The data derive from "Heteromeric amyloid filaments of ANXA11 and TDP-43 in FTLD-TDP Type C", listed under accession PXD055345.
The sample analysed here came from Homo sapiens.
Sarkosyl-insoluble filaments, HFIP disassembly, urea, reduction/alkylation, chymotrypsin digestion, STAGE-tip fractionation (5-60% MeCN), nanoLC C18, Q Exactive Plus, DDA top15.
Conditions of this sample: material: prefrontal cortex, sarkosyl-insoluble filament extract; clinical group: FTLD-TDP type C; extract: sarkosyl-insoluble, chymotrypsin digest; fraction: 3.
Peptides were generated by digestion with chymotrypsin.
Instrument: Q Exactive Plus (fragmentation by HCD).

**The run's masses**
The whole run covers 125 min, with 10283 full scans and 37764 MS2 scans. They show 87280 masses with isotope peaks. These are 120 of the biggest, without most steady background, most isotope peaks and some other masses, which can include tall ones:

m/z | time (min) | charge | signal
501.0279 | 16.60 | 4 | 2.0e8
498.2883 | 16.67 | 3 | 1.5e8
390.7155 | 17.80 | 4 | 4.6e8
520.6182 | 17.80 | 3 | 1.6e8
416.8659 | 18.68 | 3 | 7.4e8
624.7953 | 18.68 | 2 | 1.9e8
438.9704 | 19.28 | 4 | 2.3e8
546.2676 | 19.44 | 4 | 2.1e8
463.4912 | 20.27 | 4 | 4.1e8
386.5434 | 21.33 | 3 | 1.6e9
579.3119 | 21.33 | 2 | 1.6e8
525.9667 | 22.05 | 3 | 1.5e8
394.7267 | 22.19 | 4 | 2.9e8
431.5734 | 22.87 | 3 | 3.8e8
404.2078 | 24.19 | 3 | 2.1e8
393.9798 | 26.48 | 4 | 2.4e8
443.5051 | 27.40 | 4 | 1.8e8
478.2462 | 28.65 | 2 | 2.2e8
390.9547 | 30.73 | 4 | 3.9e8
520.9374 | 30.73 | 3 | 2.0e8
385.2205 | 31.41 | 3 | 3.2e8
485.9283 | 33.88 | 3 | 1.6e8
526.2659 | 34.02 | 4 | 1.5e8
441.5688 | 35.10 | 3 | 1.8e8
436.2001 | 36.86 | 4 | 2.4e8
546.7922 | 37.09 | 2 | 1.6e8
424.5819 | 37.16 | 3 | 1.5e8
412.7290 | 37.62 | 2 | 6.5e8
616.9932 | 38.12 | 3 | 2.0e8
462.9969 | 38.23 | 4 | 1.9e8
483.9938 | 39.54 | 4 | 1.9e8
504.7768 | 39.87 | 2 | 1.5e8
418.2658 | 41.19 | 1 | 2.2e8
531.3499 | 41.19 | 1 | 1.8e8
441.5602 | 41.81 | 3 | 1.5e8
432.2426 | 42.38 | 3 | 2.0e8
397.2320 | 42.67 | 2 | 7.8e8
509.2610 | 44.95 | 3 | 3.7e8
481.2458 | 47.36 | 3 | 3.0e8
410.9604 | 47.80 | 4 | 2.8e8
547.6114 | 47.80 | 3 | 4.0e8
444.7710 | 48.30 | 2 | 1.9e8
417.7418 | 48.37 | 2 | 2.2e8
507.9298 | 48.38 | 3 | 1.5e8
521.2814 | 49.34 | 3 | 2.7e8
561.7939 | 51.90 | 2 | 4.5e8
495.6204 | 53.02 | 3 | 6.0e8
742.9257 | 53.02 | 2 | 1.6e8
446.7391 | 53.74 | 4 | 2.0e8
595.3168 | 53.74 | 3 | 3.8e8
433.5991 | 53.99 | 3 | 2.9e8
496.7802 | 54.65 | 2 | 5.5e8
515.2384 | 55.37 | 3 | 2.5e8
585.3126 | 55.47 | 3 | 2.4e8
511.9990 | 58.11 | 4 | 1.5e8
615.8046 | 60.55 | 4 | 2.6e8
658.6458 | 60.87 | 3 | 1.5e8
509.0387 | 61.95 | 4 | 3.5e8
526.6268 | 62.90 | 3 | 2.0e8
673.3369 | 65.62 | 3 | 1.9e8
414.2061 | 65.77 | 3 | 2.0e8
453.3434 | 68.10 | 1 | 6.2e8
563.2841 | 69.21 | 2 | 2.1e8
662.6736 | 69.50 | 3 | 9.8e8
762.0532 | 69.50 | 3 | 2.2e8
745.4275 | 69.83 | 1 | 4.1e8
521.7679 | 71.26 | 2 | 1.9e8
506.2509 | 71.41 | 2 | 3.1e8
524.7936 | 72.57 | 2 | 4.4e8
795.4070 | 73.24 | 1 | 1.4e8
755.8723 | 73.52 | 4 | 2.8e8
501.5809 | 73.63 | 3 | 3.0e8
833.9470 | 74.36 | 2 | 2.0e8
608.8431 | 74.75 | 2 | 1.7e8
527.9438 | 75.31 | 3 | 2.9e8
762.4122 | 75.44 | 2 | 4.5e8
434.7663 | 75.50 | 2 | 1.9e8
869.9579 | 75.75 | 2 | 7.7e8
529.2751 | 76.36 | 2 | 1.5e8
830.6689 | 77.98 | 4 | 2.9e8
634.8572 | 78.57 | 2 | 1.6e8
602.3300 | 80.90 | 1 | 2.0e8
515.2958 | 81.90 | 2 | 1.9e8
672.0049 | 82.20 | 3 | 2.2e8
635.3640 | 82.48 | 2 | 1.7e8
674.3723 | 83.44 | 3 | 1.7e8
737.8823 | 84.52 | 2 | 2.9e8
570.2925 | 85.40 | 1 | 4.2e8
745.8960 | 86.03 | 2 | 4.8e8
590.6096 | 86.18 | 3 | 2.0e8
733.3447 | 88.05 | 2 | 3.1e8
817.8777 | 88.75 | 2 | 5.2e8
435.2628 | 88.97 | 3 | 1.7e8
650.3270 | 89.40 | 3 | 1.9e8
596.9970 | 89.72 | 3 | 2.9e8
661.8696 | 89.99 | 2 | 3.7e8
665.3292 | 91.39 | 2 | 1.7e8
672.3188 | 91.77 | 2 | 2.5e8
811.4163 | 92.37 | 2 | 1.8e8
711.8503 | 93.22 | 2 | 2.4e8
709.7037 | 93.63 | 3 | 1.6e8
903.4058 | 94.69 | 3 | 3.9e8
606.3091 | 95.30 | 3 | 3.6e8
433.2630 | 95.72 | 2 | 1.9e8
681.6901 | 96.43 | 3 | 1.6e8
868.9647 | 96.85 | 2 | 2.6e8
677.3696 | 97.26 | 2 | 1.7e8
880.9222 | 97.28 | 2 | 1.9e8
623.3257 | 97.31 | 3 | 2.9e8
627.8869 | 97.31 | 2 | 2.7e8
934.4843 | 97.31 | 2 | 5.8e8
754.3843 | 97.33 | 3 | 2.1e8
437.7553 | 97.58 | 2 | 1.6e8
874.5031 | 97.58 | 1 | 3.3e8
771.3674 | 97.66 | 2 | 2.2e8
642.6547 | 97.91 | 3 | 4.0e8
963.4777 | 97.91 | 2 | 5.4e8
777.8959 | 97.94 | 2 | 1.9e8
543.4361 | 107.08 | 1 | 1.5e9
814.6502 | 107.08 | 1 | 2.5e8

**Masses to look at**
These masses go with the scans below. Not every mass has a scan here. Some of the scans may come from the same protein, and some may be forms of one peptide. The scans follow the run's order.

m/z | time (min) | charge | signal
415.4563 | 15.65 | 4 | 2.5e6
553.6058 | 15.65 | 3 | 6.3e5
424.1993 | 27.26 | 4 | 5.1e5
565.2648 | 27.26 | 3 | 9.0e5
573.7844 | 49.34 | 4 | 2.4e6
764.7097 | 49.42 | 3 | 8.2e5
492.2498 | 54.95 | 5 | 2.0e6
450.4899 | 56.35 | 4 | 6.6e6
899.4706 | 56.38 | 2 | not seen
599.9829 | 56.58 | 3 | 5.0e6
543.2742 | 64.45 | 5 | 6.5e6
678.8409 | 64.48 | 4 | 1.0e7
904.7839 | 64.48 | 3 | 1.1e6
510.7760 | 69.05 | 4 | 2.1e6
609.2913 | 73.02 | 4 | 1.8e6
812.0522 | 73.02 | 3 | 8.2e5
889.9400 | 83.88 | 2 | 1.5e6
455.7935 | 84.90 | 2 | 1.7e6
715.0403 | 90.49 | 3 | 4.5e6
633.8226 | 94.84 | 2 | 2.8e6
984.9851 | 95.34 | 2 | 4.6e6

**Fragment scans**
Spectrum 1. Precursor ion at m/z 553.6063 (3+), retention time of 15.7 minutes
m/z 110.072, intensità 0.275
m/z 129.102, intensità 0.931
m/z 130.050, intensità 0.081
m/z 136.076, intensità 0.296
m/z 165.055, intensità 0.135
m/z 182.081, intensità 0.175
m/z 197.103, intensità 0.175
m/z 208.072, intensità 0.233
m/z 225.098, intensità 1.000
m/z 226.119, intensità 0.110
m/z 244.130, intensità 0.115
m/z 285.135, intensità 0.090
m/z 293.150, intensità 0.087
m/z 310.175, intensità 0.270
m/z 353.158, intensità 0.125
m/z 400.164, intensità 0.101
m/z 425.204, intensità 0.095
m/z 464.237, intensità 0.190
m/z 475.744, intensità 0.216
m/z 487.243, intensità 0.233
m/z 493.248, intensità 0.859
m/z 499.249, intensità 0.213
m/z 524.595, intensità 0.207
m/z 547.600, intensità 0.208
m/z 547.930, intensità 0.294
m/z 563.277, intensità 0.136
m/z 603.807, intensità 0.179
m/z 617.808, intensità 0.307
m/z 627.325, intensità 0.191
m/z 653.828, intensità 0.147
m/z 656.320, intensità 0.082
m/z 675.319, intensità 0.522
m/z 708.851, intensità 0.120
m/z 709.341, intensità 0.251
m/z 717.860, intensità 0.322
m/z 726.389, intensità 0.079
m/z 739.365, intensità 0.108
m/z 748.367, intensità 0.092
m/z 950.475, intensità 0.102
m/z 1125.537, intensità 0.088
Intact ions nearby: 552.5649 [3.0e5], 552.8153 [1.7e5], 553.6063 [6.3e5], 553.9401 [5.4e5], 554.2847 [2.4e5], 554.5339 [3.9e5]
Likeliest peptide: SHQKRTPDFHDKY (prob. 99%)
Source protein: Cytochrome c oxidase subunit 7B, mitochondrial (COX7B, P24311)
Explained peaks:
  225.098 b2+
  675.319 b11++
  717.860 y11++
  617.808 b10++
  136.076 imm Y
  547.930 precursor-NH3+++
  110.072 imm H
  310.175 y2+
  709.341 y5+
  475.744 b8++
  547.600 precursor-H2O+++
  524.595 y12+++
  197.103 a2+
  182.081 y1+
  653.828 y10++
  353.158 b3+
  708.851 y11-H2O++
  244.130 int(DK)
  739.365 b12++
  950.475 b8+
  400.164 int(DFH)
  425.204 y3+
  285.135 int(FH)
  293.150 y2-NH3+

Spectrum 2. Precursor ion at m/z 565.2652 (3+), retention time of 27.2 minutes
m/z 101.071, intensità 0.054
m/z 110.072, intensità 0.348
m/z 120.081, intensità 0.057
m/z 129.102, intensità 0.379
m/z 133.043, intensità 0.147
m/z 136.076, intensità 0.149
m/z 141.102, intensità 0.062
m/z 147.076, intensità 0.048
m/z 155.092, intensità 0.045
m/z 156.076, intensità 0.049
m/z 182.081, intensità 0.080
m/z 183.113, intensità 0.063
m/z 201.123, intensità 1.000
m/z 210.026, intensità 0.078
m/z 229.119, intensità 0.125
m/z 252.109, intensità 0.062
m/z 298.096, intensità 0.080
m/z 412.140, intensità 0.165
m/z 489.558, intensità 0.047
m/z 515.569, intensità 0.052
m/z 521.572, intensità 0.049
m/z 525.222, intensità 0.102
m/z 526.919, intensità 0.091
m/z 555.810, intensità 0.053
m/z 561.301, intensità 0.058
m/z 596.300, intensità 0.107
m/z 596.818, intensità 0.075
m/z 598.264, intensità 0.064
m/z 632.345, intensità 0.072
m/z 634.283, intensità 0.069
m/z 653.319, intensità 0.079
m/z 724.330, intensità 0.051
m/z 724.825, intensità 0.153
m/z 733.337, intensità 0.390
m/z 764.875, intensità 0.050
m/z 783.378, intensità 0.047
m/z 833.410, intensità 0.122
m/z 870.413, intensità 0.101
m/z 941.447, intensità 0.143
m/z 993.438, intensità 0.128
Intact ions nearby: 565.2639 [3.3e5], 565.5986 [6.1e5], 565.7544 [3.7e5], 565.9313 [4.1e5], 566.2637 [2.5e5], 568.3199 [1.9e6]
Likeliest peptide: DLC[+57.0215]NHIASGKKC[+57.0215]QY (prob. 99%)
Source protein: Zinc finger CCCH domain-containing protein 7A (ZC3H7A, Q8IWR0)
Explained peaks:
  201.123 a2+
  733.337 y12++
  110.072 imm H
  412.140 int(C[+57.0215]NH)
  724.825 y12-NH3++
  136.076 imm Y
  133.043 imm C(cam)
  941.447 y8+
  229.119 b2+
  596.300 y10++
  525.222 int(LC[+57.0215]NH)
  870.413 y7+
  526.919 y13+++
  182.081 y1+
  653.319 y11++
  598.264 y4+
  252.109 int(NH)
  101.071 imm Q
  724.330 y12-H2O++
  783.378 y6+

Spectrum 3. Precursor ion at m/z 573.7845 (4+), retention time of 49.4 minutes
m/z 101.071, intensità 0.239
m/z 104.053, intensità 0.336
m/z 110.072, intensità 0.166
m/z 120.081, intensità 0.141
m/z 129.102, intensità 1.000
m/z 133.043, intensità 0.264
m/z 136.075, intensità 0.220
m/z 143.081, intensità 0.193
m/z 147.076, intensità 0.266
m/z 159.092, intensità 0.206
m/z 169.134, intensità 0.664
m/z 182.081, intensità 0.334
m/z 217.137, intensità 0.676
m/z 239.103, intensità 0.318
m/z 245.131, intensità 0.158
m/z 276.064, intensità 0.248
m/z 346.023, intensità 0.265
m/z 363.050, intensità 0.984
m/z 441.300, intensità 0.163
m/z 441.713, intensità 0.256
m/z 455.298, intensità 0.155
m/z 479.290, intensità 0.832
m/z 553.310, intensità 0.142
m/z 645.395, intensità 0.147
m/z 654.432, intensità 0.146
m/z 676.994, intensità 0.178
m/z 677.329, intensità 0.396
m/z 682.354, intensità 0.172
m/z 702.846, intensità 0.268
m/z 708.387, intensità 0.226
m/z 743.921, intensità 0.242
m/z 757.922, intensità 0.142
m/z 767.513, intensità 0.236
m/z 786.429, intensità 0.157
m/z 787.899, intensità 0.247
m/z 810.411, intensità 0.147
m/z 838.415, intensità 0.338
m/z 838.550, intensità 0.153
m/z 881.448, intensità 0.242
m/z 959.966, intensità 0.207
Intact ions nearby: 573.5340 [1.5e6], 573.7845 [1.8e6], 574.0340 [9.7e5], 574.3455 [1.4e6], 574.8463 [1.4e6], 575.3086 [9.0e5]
Likeliest peptide: IMQNETGISHDAIAQESKRY at M+1 (prob. 99%)
Source protein: Zinc finger CCCH domain-containing protein 7A (ZC3H7A, Q8IWR0)
Explained peaks:
  217.137 a2+
  104.053 imm M
  182.081 y1+
  702.846 y12++
  787.899 y14++
  881.448 y7+
  101.071 imm Q
  136.075 imm Y
  959.966 y17++
  682.354 y5+
  110.072 imm H
  245.131 b2+
  810.411 y6+
  553.310 y4+

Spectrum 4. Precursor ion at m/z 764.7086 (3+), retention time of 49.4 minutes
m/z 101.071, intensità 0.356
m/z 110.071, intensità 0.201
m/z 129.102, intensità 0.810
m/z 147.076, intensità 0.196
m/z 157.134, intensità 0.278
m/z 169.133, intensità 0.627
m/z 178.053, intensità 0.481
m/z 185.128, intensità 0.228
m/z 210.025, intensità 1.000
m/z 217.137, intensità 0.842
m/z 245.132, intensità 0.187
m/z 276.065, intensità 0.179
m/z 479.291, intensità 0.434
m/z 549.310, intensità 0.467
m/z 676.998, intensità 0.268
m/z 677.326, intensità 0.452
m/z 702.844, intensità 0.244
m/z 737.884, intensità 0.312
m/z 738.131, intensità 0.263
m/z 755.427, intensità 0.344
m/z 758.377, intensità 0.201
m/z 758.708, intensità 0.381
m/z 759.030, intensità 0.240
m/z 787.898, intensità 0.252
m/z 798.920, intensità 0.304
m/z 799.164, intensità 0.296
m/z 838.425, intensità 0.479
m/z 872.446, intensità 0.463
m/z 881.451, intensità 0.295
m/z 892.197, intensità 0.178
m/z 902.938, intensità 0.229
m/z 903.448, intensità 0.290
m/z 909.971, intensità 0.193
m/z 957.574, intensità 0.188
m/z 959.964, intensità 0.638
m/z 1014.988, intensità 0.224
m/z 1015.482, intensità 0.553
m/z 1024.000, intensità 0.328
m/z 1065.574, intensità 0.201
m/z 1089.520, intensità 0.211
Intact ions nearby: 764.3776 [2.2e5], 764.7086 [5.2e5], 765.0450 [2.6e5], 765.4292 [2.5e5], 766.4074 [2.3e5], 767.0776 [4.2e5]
Likeliest peptide: IMQNETGISHDAIAQESKRY at M+1 (prob. 90%)
Source protein: Zinc finger CCCH domain-containing protein 7A (ZC3H7A, Q8IWR0)
Explained peaks:
  217.137 a2+
  959.964 y17++
  1015.482 y18-NH3++
  838.425 y15++
  758.708 precursor-NH3+++
  101.071 imm Q
  1024.000 y18++
  881.451 y7+
  903.448 y16++ isotope
  787.898 y14++
  702.844 y12++
  902.938 y16++
  1014.988 y18-H2O++
  1089.520 y19++
  110.071 imm H
  1065.574 y9+
  758.377 precursor-H2O+++
  245.132 b2+

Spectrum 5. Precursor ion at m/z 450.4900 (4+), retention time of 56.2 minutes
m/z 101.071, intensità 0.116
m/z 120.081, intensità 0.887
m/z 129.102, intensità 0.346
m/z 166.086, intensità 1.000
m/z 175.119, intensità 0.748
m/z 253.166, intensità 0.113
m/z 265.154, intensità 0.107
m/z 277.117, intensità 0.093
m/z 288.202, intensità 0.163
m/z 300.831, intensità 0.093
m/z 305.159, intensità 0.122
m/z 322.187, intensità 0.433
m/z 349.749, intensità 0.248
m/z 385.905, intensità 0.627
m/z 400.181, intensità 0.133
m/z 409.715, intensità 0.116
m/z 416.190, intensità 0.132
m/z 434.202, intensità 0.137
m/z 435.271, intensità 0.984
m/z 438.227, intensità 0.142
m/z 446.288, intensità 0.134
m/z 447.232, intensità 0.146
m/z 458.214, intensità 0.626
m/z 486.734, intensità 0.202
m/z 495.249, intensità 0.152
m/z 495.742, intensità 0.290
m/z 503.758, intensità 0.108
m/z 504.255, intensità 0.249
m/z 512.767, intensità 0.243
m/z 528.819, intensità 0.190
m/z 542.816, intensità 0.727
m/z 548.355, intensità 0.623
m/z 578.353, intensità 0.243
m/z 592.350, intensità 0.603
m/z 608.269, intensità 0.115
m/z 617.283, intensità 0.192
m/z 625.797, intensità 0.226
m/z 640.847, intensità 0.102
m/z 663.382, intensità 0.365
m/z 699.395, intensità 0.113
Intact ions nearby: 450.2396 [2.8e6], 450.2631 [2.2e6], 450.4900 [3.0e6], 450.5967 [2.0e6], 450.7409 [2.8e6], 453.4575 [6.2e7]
Likeliest peptide: EHRGKLDGNQDLIRF at M+1 (prob. 99%)
Source protein: Isocitrate dehydrogenase [NADP], mitochondrial (IDH2, P48735)
Explained peaks:
  166.086 y1+
  435.271 y3+
  120.081 imm F
  548.355 y4+
  322.187 y2+
  663.382 y5+
  495.742 b9-NH3++
  504.255 b9++
  625.797 b11++
  617.283 b11-NH3++
  495.249 b9-H2O++
  447.232 b8++
  438.227 b8-H2O++
  400.181 int(LDGN)
  305.159 y2-NH3+
  101.071 imm Q
  409.715 b7-H2O++

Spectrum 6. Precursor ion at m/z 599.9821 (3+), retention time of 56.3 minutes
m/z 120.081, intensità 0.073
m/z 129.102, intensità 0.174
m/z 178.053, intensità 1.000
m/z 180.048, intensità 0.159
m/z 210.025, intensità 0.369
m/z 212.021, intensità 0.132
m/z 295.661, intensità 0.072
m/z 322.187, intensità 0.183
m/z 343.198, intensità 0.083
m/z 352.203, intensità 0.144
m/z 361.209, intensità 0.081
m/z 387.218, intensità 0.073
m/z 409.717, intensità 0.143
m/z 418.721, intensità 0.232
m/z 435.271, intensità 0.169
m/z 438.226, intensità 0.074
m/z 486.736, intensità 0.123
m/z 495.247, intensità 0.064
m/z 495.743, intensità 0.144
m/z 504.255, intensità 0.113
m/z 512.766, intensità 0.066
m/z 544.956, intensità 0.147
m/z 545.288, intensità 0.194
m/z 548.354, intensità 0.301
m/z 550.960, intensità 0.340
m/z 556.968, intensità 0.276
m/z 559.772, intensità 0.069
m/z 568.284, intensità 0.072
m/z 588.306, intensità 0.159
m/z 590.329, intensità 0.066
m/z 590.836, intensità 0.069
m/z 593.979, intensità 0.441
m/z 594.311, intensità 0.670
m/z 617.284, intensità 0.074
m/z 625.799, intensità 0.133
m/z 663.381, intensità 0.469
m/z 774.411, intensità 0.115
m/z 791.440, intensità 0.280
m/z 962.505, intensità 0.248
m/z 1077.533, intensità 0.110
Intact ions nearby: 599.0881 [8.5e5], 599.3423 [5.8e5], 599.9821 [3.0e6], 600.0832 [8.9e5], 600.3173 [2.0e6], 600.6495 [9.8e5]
Likeliest peptide: EHRGKLDGNQDLIRF (prob. 99%)
Source protein: Isocitrate dehydrogenase [NADP], mitochondrial (IDH2, P48735)
Explained peaks:
  594.311 precursor-NH3+++
  663.381 y5+
  593.979 precursor-H2O+++
  548.354 y4+
  791.440 y6+
  556.968 y14+++
  962.505 y8+
  418.721 b7++
  322.187 y2+
  435.271 y3+
  352.203 b6-H2O++
  495.743 b9-NH3++
  409.717 b7-H2O++
  625.799 b11++
  774.411 y6-NH3+
  504.255 b9++
  1077.533 y9+
  361.209 b6++
  438.226 b8-H2O++
  617.284 b11-NH3++
  120.081 imm F
  387.218 y6-H2O++
  568.284 b10++
  295.661 b5-H2O++
  559.772 b10-NH3++
  495.247 b9-H2O++

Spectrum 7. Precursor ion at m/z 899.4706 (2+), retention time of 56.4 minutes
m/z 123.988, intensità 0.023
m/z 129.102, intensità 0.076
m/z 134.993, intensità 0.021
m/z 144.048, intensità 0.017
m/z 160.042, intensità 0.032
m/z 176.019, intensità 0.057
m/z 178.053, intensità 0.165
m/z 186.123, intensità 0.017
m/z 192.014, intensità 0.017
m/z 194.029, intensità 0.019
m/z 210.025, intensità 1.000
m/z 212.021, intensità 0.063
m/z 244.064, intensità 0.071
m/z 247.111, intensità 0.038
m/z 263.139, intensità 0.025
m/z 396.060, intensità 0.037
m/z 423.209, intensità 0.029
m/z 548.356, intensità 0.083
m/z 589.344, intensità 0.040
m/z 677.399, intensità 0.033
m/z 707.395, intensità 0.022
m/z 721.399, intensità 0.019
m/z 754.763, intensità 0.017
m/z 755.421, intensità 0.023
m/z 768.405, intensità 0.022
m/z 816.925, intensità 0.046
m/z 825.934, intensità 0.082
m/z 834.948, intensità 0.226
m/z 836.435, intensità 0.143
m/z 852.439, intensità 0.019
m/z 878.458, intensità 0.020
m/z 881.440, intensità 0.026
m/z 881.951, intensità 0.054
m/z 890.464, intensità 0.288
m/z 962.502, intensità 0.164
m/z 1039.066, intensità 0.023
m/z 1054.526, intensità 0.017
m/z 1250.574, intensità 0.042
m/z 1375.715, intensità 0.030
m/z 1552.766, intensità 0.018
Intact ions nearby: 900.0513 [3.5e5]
Likeliest peptide: EHRGKLDGNQDLIRF (prob. 90%)
Source protein: Isocitrate dehydrogenase [NADP], mitochondrial (IDH2, P48735)
Explained peaks:
  890.464 precursor-H2O++
  834.948 y14++
  962.502 y8+
  836.435 b7+
  548.356 y4+
  825.934 y14-H2O++
  816.925 b14++
  1250.574 b11+
  1375.715 y12+
  423.209 b3+
  721.399 b6+

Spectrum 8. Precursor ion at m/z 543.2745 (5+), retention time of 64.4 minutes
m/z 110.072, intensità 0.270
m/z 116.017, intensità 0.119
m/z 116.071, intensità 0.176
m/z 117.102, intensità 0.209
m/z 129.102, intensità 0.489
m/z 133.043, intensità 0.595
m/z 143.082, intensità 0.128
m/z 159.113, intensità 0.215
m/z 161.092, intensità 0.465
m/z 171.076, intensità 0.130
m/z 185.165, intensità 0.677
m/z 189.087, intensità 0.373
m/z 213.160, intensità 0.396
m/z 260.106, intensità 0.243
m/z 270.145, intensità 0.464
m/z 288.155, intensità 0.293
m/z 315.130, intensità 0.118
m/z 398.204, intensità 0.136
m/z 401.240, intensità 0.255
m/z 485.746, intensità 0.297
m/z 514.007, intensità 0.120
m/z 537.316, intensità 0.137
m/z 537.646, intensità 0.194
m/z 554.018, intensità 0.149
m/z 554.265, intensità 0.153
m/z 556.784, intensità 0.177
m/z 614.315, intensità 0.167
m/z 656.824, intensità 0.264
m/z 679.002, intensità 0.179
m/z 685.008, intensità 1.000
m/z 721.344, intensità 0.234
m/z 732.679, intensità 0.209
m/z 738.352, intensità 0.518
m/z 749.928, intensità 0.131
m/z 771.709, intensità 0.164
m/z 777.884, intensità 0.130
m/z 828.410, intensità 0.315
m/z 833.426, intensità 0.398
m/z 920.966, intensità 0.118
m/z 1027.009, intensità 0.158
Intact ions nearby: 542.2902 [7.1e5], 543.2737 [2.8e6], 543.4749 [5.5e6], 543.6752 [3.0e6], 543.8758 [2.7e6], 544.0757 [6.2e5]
Likeliest peptide: TSVLVC[+57.0215]PDGKTIEAEAAHGTVTRHY (prob. 99%)
Source protein: Isocitrate dehydrogenase [NADP], mitochondrial (IDH2, P48735)
Explained peaks:
  685.008 y19+++
  185.165 int(VL-CO)
  133.043 imm C(cam)
  738.352 y20+++
  161.092 a2+
  270.145 b3-H2O+
  833.426 y7+
  213.160 int(VL)
  189.087 b2+
  828.410 y15++
  485.746 y8++
  288.155 b3+
  110.072 imm H
  656.824 y12++
  401.240 b4+
  260.106 int(VC[+57.0215])
  721.344 y13++
  556.784 y10++
  614.315 y17+++
  1027.009 y19++
  398.204 int(PDGK)
  777.884 y14++
  171.076 b2-H2O+
  143.082 int(AA)
  920.966 y17++

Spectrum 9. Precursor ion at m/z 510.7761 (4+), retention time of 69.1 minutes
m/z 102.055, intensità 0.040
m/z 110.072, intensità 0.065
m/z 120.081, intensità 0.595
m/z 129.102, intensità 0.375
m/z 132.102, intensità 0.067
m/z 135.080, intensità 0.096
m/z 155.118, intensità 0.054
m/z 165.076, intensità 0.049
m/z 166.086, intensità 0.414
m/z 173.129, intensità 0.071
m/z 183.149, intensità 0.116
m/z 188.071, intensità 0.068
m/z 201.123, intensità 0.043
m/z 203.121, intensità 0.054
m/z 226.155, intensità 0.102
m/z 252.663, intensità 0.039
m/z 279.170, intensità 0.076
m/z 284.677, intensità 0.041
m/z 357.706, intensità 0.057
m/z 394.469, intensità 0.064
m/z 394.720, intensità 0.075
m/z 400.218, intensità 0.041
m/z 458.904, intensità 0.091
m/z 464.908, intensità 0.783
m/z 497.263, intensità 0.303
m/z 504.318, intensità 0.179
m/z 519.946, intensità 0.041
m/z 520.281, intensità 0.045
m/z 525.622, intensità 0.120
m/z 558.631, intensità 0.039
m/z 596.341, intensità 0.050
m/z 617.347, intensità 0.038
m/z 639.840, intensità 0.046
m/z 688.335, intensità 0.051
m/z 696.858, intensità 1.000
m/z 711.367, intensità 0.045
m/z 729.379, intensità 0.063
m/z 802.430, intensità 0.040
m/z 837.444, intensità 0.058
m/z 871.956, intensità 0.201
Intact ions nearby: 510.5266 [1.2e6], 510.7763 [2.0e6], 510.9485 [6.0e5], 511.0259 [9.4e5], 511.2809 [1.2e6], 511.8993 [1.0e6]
Likeliest peptide: REHQKGRPTSTNPIASIF at M+1 (prob. 90%)
Source protein: Isocitrate dehydrogenase [NADP], mitochondrial (IDH2, P48735)
Explained peaks:
  696.858 b12++
  464.908 b12+++
  120.081 imm F
  166.086 y1+
  497.263 b13+++
  871.956 b16-H2O++
  279.170 y2+
  173.129 int(SI-CO)
  110.072 imm H
  837.444 b15++
  639.840 b11++
  201.123 int(SI)
  102.055 imm E
  558.631 b15+++

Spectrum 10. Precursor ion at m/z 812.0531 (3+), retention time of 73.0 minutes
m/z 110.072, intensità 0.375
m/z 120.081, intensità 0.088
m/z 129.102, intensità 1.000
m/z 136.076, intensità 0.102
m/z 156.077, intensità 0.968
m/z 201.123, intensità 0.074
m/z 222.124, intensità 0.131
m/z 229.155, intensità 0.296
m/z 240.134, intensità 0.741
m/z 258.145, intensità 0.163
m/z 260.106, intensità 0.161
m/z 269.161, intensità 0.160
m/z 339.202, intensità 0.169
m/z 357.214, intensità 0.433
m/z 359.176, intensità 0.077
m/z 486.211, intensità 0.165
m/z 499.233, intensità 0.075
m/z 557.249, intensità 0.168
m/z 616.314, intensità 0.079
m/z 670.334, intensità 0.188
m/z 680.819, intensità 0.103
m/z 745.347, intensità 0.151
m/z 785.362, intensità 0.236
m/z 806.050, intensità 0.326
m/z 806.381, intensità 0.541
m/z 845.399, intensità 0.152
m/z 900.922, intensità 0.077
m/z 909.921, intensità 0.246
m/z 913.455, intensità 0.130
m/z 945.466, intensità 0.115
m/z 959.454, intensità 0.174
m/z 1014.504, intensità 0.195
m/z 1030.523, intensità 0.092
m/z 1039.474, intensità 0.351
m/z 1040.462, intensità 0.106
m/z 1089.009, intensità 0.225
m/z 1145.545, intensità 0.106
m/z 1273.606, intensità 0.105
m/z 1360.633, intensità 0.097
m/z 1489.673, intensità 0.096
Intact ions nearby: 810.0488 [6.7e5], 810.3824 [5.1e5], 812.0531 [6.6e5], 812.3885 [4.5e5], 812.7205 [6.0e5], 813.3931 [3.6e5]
Likeliest peptide: EKVC[+57.0215]VETVESGAMTKDLAGC[+57.0215]IH (prob. 99%)
Source protein: Isocitrate dehydrogenase [NADP], mitochondrial (IDH2, P48735)
Explained peaks:
  156.077 y1+
  240.134 b2-H2O+
  806.381 precursor-NH3+++
  357.214 b3+
  110.072 imm H
  1039.474 y19++
  806.050 precursor-H2O+++
  909.921 y17++
  785.362 y7+
  1089.009 y20++
  1014.504 y9+
  670.334 y6+
  959.454 y18++
  339.202 b3-H2O+
  557.249 y5+
  486.211 y4+
  258.145 b2+
  260.106 int(VC[+57.0215])
  269.161 y2+
  845.399 y16++
  745.347 b6+
  913.455 y8+
  945.466 b8+
  1145.545 y10+
  1273.606 y12+
  680.819 y13++
  1360.633 y13+
  1489.673 y14+
  616.314 b5+
  900.922 y17-H2O++
  359.176 int(VC[+57.0215]V)
  499.233 b4-H2O+
  201.123 int(TV)

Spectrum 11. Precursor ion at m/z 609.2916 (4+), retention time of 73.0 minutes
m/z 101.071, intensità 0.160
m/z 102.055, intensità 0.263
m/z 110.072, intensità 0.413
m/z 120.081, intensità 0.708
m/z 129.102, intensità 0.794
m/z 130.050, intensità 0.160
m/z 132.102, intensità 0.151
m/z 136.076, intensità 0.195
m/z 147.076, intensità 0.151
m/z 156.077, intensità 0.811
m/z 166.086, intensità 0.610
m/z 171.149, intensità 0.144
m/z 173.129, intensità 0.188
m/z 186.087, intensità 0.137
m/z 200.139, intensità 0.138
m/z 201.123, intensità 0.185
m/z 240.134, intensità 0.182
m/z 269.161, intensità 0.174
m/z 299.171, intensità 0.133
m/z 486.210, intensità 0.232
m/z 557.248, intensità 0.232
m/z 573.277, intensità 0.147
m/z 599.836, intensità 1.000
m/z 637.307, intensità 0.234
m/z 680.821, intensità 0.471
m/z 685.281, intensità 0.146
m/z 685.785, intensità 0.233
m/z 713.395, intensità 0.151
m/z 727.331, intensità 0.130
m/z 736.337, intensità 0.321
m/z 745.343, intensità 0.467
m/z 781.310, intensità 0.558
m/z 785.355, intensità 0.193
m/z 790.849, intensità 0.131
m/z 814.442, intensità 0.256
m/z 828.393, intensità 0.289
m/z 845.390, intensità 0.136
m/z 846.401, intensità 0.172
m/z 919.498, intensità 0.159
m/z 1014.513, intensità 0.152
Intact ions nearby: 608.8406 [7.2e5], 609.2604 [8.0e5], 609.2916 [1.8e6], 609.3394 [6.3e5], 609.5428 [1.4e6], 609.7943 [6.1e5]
Same neutral mass as scan 10, at another charge and at about the same time. Recurring here: that scan's y1+, y2+, y4+, y5+, y7+, y9+, y13++ and y16++.
Likeliest peptide: EKVC[+57.0215]VETVESGAMTKDLAGC[+57.0215]IH (prob. 99%)
Source protein: Isocitrate dehydrogenase [NADP], mitochondrial (IDH2, P48735)
Explained peaks:
  156.077 y1+
  680.821 y13++
  745.343 b6+
  110.072 imm H
  736.337 y14-H2O++
  828.393 b7-H2O+
  102.055 a1+
  637.307 y12++
  486.210 y4+
  557.248 y5+
  785.355 y7+
  173.129 int(TV-CO)
  201.123 int(TV)
  240.134 b2-H2O+
  269.161 y2+
  846.401 b7+
  1014.513 y9+
  573.277 y10++
  845.390 y16++
  727.331 b6-H2O+

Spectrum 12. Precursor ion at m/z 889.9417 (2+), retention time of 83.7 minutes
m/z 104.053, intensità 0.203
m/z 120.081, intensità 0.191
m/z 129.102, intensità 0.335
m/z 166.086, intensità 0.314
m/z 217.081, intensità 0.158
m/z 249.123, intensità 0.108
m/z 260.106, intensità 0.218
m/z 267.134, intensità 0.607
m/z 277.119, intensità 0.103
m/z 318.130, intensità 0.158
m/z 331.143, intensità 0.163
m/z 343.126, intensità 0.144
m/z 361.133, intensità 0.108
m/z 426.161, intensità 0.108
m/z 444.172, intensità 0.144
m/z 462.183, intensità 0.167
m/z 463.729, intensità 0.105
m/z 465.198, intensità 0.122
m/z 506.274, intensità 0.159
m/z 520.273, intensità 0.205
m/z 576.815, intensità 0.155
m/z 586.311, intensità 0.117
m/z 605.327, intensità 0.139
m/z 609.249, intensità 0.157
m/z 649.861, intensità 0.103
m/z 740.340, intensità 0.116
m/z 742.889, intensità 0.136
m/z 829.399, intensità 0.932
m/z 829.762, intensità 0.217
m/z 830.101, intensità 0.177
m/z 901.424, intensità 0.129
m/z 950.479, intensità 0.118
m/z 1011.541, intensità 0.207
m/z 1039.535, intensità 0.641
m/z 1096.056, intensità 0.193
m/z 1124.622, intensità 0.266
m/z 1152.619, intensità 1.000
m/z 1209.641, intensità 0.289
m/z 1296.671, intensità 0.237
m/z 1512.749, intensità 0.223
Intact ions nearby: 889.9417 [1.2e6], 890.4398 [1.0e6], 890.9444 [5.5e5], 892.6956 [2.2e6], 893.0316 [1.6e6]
Likeliest peptide: MQAVRQDPLLGSSETF (prob. 99%)
Source protein: Sorting nexin-17 (SNX17, Q15036)
Explained peaks:
  1152.619 b10+
  829.399 b7+
  1039.535 b9+
  267.134 y2+
  166.086 y1+
  1209.641 b11+
  1124.622 a10+
  1296.671 b12+
  1512.749 b14+
  260.106 b2+
  1011.541 a9+
  520.273 b9++
  104.053 imm M
  120.081 imm F
  331.143 b3+
  217.081 int(SE)
  318.130 int(SET)
  609.249 y6-H2O+
  576.815 b10++
  605.327 b11++
  465.198 y4-H2O+
  950.479 y9+
  586.311 b5+
  740.340 y7+
  249.123 y2-H2O+
  361.133 int(GSSE)
  463.729 b8++

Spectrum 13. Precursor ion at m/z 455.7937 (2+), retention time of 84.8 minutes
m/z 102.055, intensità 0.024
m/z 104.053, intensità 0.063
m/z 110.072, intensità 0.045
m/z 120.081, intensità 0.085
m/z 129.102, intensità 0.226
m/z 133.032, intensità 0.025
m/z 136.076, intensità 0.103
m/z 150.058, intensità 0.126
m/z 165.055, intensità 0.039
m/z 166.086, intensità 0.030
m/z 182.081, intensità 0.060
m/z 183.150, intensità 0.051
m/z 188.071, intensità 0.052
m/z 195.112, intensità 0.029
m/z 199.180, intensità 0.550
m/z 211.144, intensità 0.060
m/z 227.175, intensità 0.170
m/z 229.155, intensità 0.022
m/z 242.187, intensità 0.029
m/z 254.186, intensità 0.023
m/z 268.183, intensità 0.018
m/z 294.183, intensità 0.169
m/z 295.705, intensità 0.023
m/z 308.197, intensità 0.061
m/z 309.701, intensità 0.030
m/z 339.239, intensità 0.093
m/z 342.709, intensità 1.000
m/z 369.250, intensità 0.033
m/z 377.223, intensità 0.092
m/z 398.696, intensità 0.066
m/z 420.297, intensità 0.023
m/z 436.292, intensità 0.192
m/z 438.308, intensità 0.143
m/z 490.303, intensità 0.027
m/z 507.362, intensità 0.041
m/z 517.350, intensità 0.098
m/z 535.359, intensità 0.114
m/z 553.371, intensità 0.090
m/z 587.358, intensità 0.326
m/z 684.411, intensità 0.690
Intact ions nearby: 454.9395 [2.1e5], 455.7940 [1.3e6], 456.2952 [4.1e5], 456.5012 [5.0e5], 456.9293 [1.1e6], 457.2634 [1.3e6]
Likeliest peptide: ILPPIKVM (prob. 99%)
Source protein: [Pyruvate dehydrogenase (acetyl-transferring)] kinase isozyme 2, mitochondrial (PDK2, Q15119)
Explained peaks:
  342.709 y6++
  684.411 y6+
  199.180 a2+
  587.358 y5+
  436.292 int(PPIK)
  227.175 b2+
  294.183 y5++
  438.308 int(PIKV)
  150.058 y1+
  535.359 int(PPIKV)
  339.239 int(PIK)
  377.223 y3+
  104.053 imm M
  308.197 int(LPP)
  211.144 int(LP)
  183.150 int(LP-CO)
  195.112 int(PP)
  242.187 int(IK)
  490.303 y4+

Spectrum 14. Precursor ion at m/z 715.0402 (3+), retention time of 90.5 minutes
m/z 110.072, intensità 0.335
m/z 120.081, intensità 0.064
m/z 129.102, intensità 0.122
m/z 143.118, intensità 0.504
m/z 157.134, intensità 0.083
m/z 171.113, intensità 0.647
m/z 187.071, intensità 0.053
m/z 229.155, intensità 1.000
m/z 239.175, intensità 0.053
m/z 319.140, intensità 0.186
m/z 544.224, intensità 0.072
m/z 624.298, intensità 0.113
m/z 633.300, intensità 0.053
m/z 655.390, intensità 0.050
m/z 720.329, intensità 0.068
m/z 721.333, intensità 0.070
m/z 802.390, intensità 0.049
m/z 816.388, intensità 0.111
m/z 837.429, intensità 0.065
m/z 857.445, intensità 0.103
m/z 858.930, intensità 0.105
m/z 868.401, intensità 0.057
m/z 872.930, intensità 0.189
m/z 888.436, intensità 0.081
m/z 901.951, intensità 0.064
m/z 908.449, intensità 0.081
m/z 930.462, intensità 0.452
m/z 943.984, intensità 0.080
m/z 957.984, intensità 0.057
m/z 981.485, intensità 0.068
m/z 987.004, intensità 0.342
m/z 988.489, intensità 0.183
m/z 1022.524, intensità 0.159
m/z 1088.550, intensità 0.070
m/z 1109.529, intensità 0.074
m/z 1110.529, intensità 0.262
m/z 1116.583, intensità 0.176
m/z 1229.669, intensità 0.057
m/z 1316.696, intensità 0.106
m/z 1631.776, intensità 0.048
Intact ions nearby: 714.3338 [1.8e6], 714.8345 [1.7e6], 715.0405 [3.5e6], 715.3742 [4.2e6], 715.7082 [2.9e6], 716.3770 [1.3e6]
Likeliest peptide: VALGEEDLSIKMSDRGGGVPL (prob. 99%)
Source protein: [Pyruvate dehydrogenase (acetyl-transferring)] kinase isozyme 2, mitochondrial (PDK2, Q15119)
Explained peaks:
  229.155 y2+
  171.113 b2+
  143.118 a2+
  930.462 y18++
  987.004 y19++
  988.489 y10+
  1116.583 y11+
  1022.524 y20++
  1316.696 y13+
  857.445 y9+
  908.449 b18++
  837.429 y16++
  901.951 y17++
  1229.669 y12+
  957.984 b19++
  187.071 int(GE)
  655.390 y7+

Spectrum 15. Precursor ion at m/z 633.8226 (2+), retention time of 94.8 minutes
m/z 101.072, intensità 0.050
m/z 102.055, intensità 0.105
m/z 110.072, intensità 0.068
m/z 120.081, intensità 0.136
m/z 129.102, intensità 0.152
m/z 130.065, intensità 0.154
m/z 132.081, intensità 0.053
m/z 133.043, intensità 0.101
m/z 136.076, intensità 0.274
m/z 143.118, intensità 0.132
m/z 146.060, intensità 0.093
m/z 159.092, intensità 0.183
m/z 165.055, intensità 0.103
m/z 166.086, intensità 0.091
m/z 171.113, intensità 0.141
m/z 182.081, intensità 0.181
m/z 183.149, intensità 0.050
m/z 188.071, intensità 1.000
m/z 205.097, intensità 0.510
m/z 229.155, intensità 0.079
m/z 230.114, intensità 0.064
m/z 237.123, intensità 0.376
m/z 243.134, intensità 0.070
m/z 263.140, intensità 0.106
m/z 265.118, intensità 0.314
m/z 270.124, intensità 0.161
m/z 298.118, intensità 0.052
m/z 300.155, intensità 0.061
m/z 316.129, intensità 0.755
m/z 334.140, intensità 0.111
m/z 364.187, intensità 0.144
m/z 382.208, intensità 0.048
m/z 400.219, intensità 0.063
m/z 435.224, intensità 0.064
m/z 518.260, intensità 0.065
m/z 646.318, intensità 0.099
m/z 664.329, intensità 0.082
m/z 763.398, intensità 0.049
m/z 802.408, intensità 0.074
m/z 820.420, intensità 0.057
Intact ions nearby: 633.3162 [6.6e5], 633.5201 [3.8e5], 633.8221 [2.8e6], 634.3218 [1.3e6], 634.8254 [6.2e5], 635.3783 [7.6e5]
Likeliest peptide: TYVATQVGIEW (prob. 99%)
Source protein: Cytochrome c oxidase subunit 7B, mitochondrial (COX7B, P24311)
Explained peaks:
  316.129 y2-H2O+
  205.097 y1+
  237.123 a2+
  265.118 b2+
  136.076 imm Y
  159.092 imm W
  364.187 b3+
  171.113 int(VA)
  143.118 int(VA-CO)
  334.140 y2+
  263.140 int(YV)
  102.055 imm E
  646.318 b6-H2O+
  664.329 b6+
  802.408 b8-H2O+
  243.134 int(IE)
  518.260 b5-H2O+
  230.114 int(TQ)
  435.224 b4+
  400.219 int(VATQ)
  300.155 int(GIE)
  820.420 b8+
  101.072 imm Q
  763.398 b7+

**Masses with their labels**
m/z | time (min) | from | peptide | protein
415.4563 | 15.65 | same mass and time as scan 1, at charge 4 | SHQKRTPDFHDKY | COX7B
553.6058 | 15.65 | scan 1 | SHQKRTPDFHDKY | COX7B
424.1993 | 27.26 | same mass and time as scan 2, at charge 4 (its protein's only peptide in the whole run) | DLC[+57.0215]NHIASGKKC[+57.0215]QY | ZC3H7A (rests on one peptide)
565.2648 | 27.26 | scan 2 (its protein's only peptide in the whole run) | DLC[+57.0215]NHIASGKKC[+57.0215]QY | ZC3H7A (rests on one peptide)
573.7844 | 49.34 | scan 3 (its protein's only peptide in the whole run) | IMQNETGISHDAIAQESKRY at M+1 | ZC3H7A (rests on one peptide)
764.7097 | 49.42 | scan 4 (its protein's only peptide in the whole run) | IMQNETGISHDAIAQESKRY at M+1 | ZC3H7A (rests on one peptide)
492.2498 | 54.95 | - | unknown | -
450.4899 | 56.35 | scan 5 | EHRGKLDGNQDLIRF at M+1 | IDH2
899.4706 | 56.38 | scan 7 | EHRGKLDGNQDLIRF | IDH2
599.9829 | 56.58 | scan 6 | EHRGKLDGNQDLIRF | IDH2
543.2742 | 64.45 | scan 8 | TSVLVC[+57.0215]PDGKTIEAEAAHGTVTRHY | IDH2
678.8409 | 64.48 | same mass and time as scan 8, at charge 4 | TSVLVC[+57.0215]PDGKTIEAEAAHGTVTRHY | IDH2
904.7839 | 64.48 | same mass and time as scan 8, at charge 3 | TSVLVC[+57.0215]PDGKTIEAEAAHGTVTRHY | IDH2
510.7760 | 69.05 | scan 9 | REHQKGRPTSTNPIASIF at M+1 | IDH2
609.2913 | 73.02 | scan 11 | EKVC[+57.0215]VETVESGAMTKDLAGC[+57.0215]IH | IDH2
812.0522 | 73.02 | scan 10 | EKVC[+57.0215]VETVESGAMTKDLAGC[+57.0215]IH | IDH2
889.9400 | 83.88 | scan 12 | MQAVRQDPLLGSSETF | SNX17
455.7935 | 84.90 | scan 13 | ILPPIKVM | PDK2
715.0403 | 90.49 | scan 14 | VALGEEDLSIKMSDRGGGVPL | PDK2
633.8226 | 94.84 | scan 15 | TYVATQVGIEW | COX7B
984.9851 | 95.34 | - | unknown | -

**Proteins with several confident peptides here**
- Scans 1 and 15: 2 peptides of Cytochrome c oxidase subunit 7B, mitochondrial (COX7B, P24311). These scans cover residues 25-37 and 54-64 of its 80 residues.
- Scans 2, 3 and 4: 2 peptides of Zinc finger CCCH domain-containing protein 7A (ZC3H7A, Q8IWR0). These scans cover residues 662-681 and 773-786 of its 971 residues.
- Scans 5, 6, 7, 8, 9, 10 and 11: 4 peptides of Isocitrate dehydrogenase [NADP], mitochondrial (IDH2, P48735). These scans cover residues 331-373, 380-394 and 399-420 of its 452 residues.
- Scans 13 and 14: 2 peptides of [Pyruvate dehydrogenase (acetyl-transferring)] kinase isozyme 2, mitochondrial (PDK2, Q15119). These scans cover residues 269-297 of its 407 residues.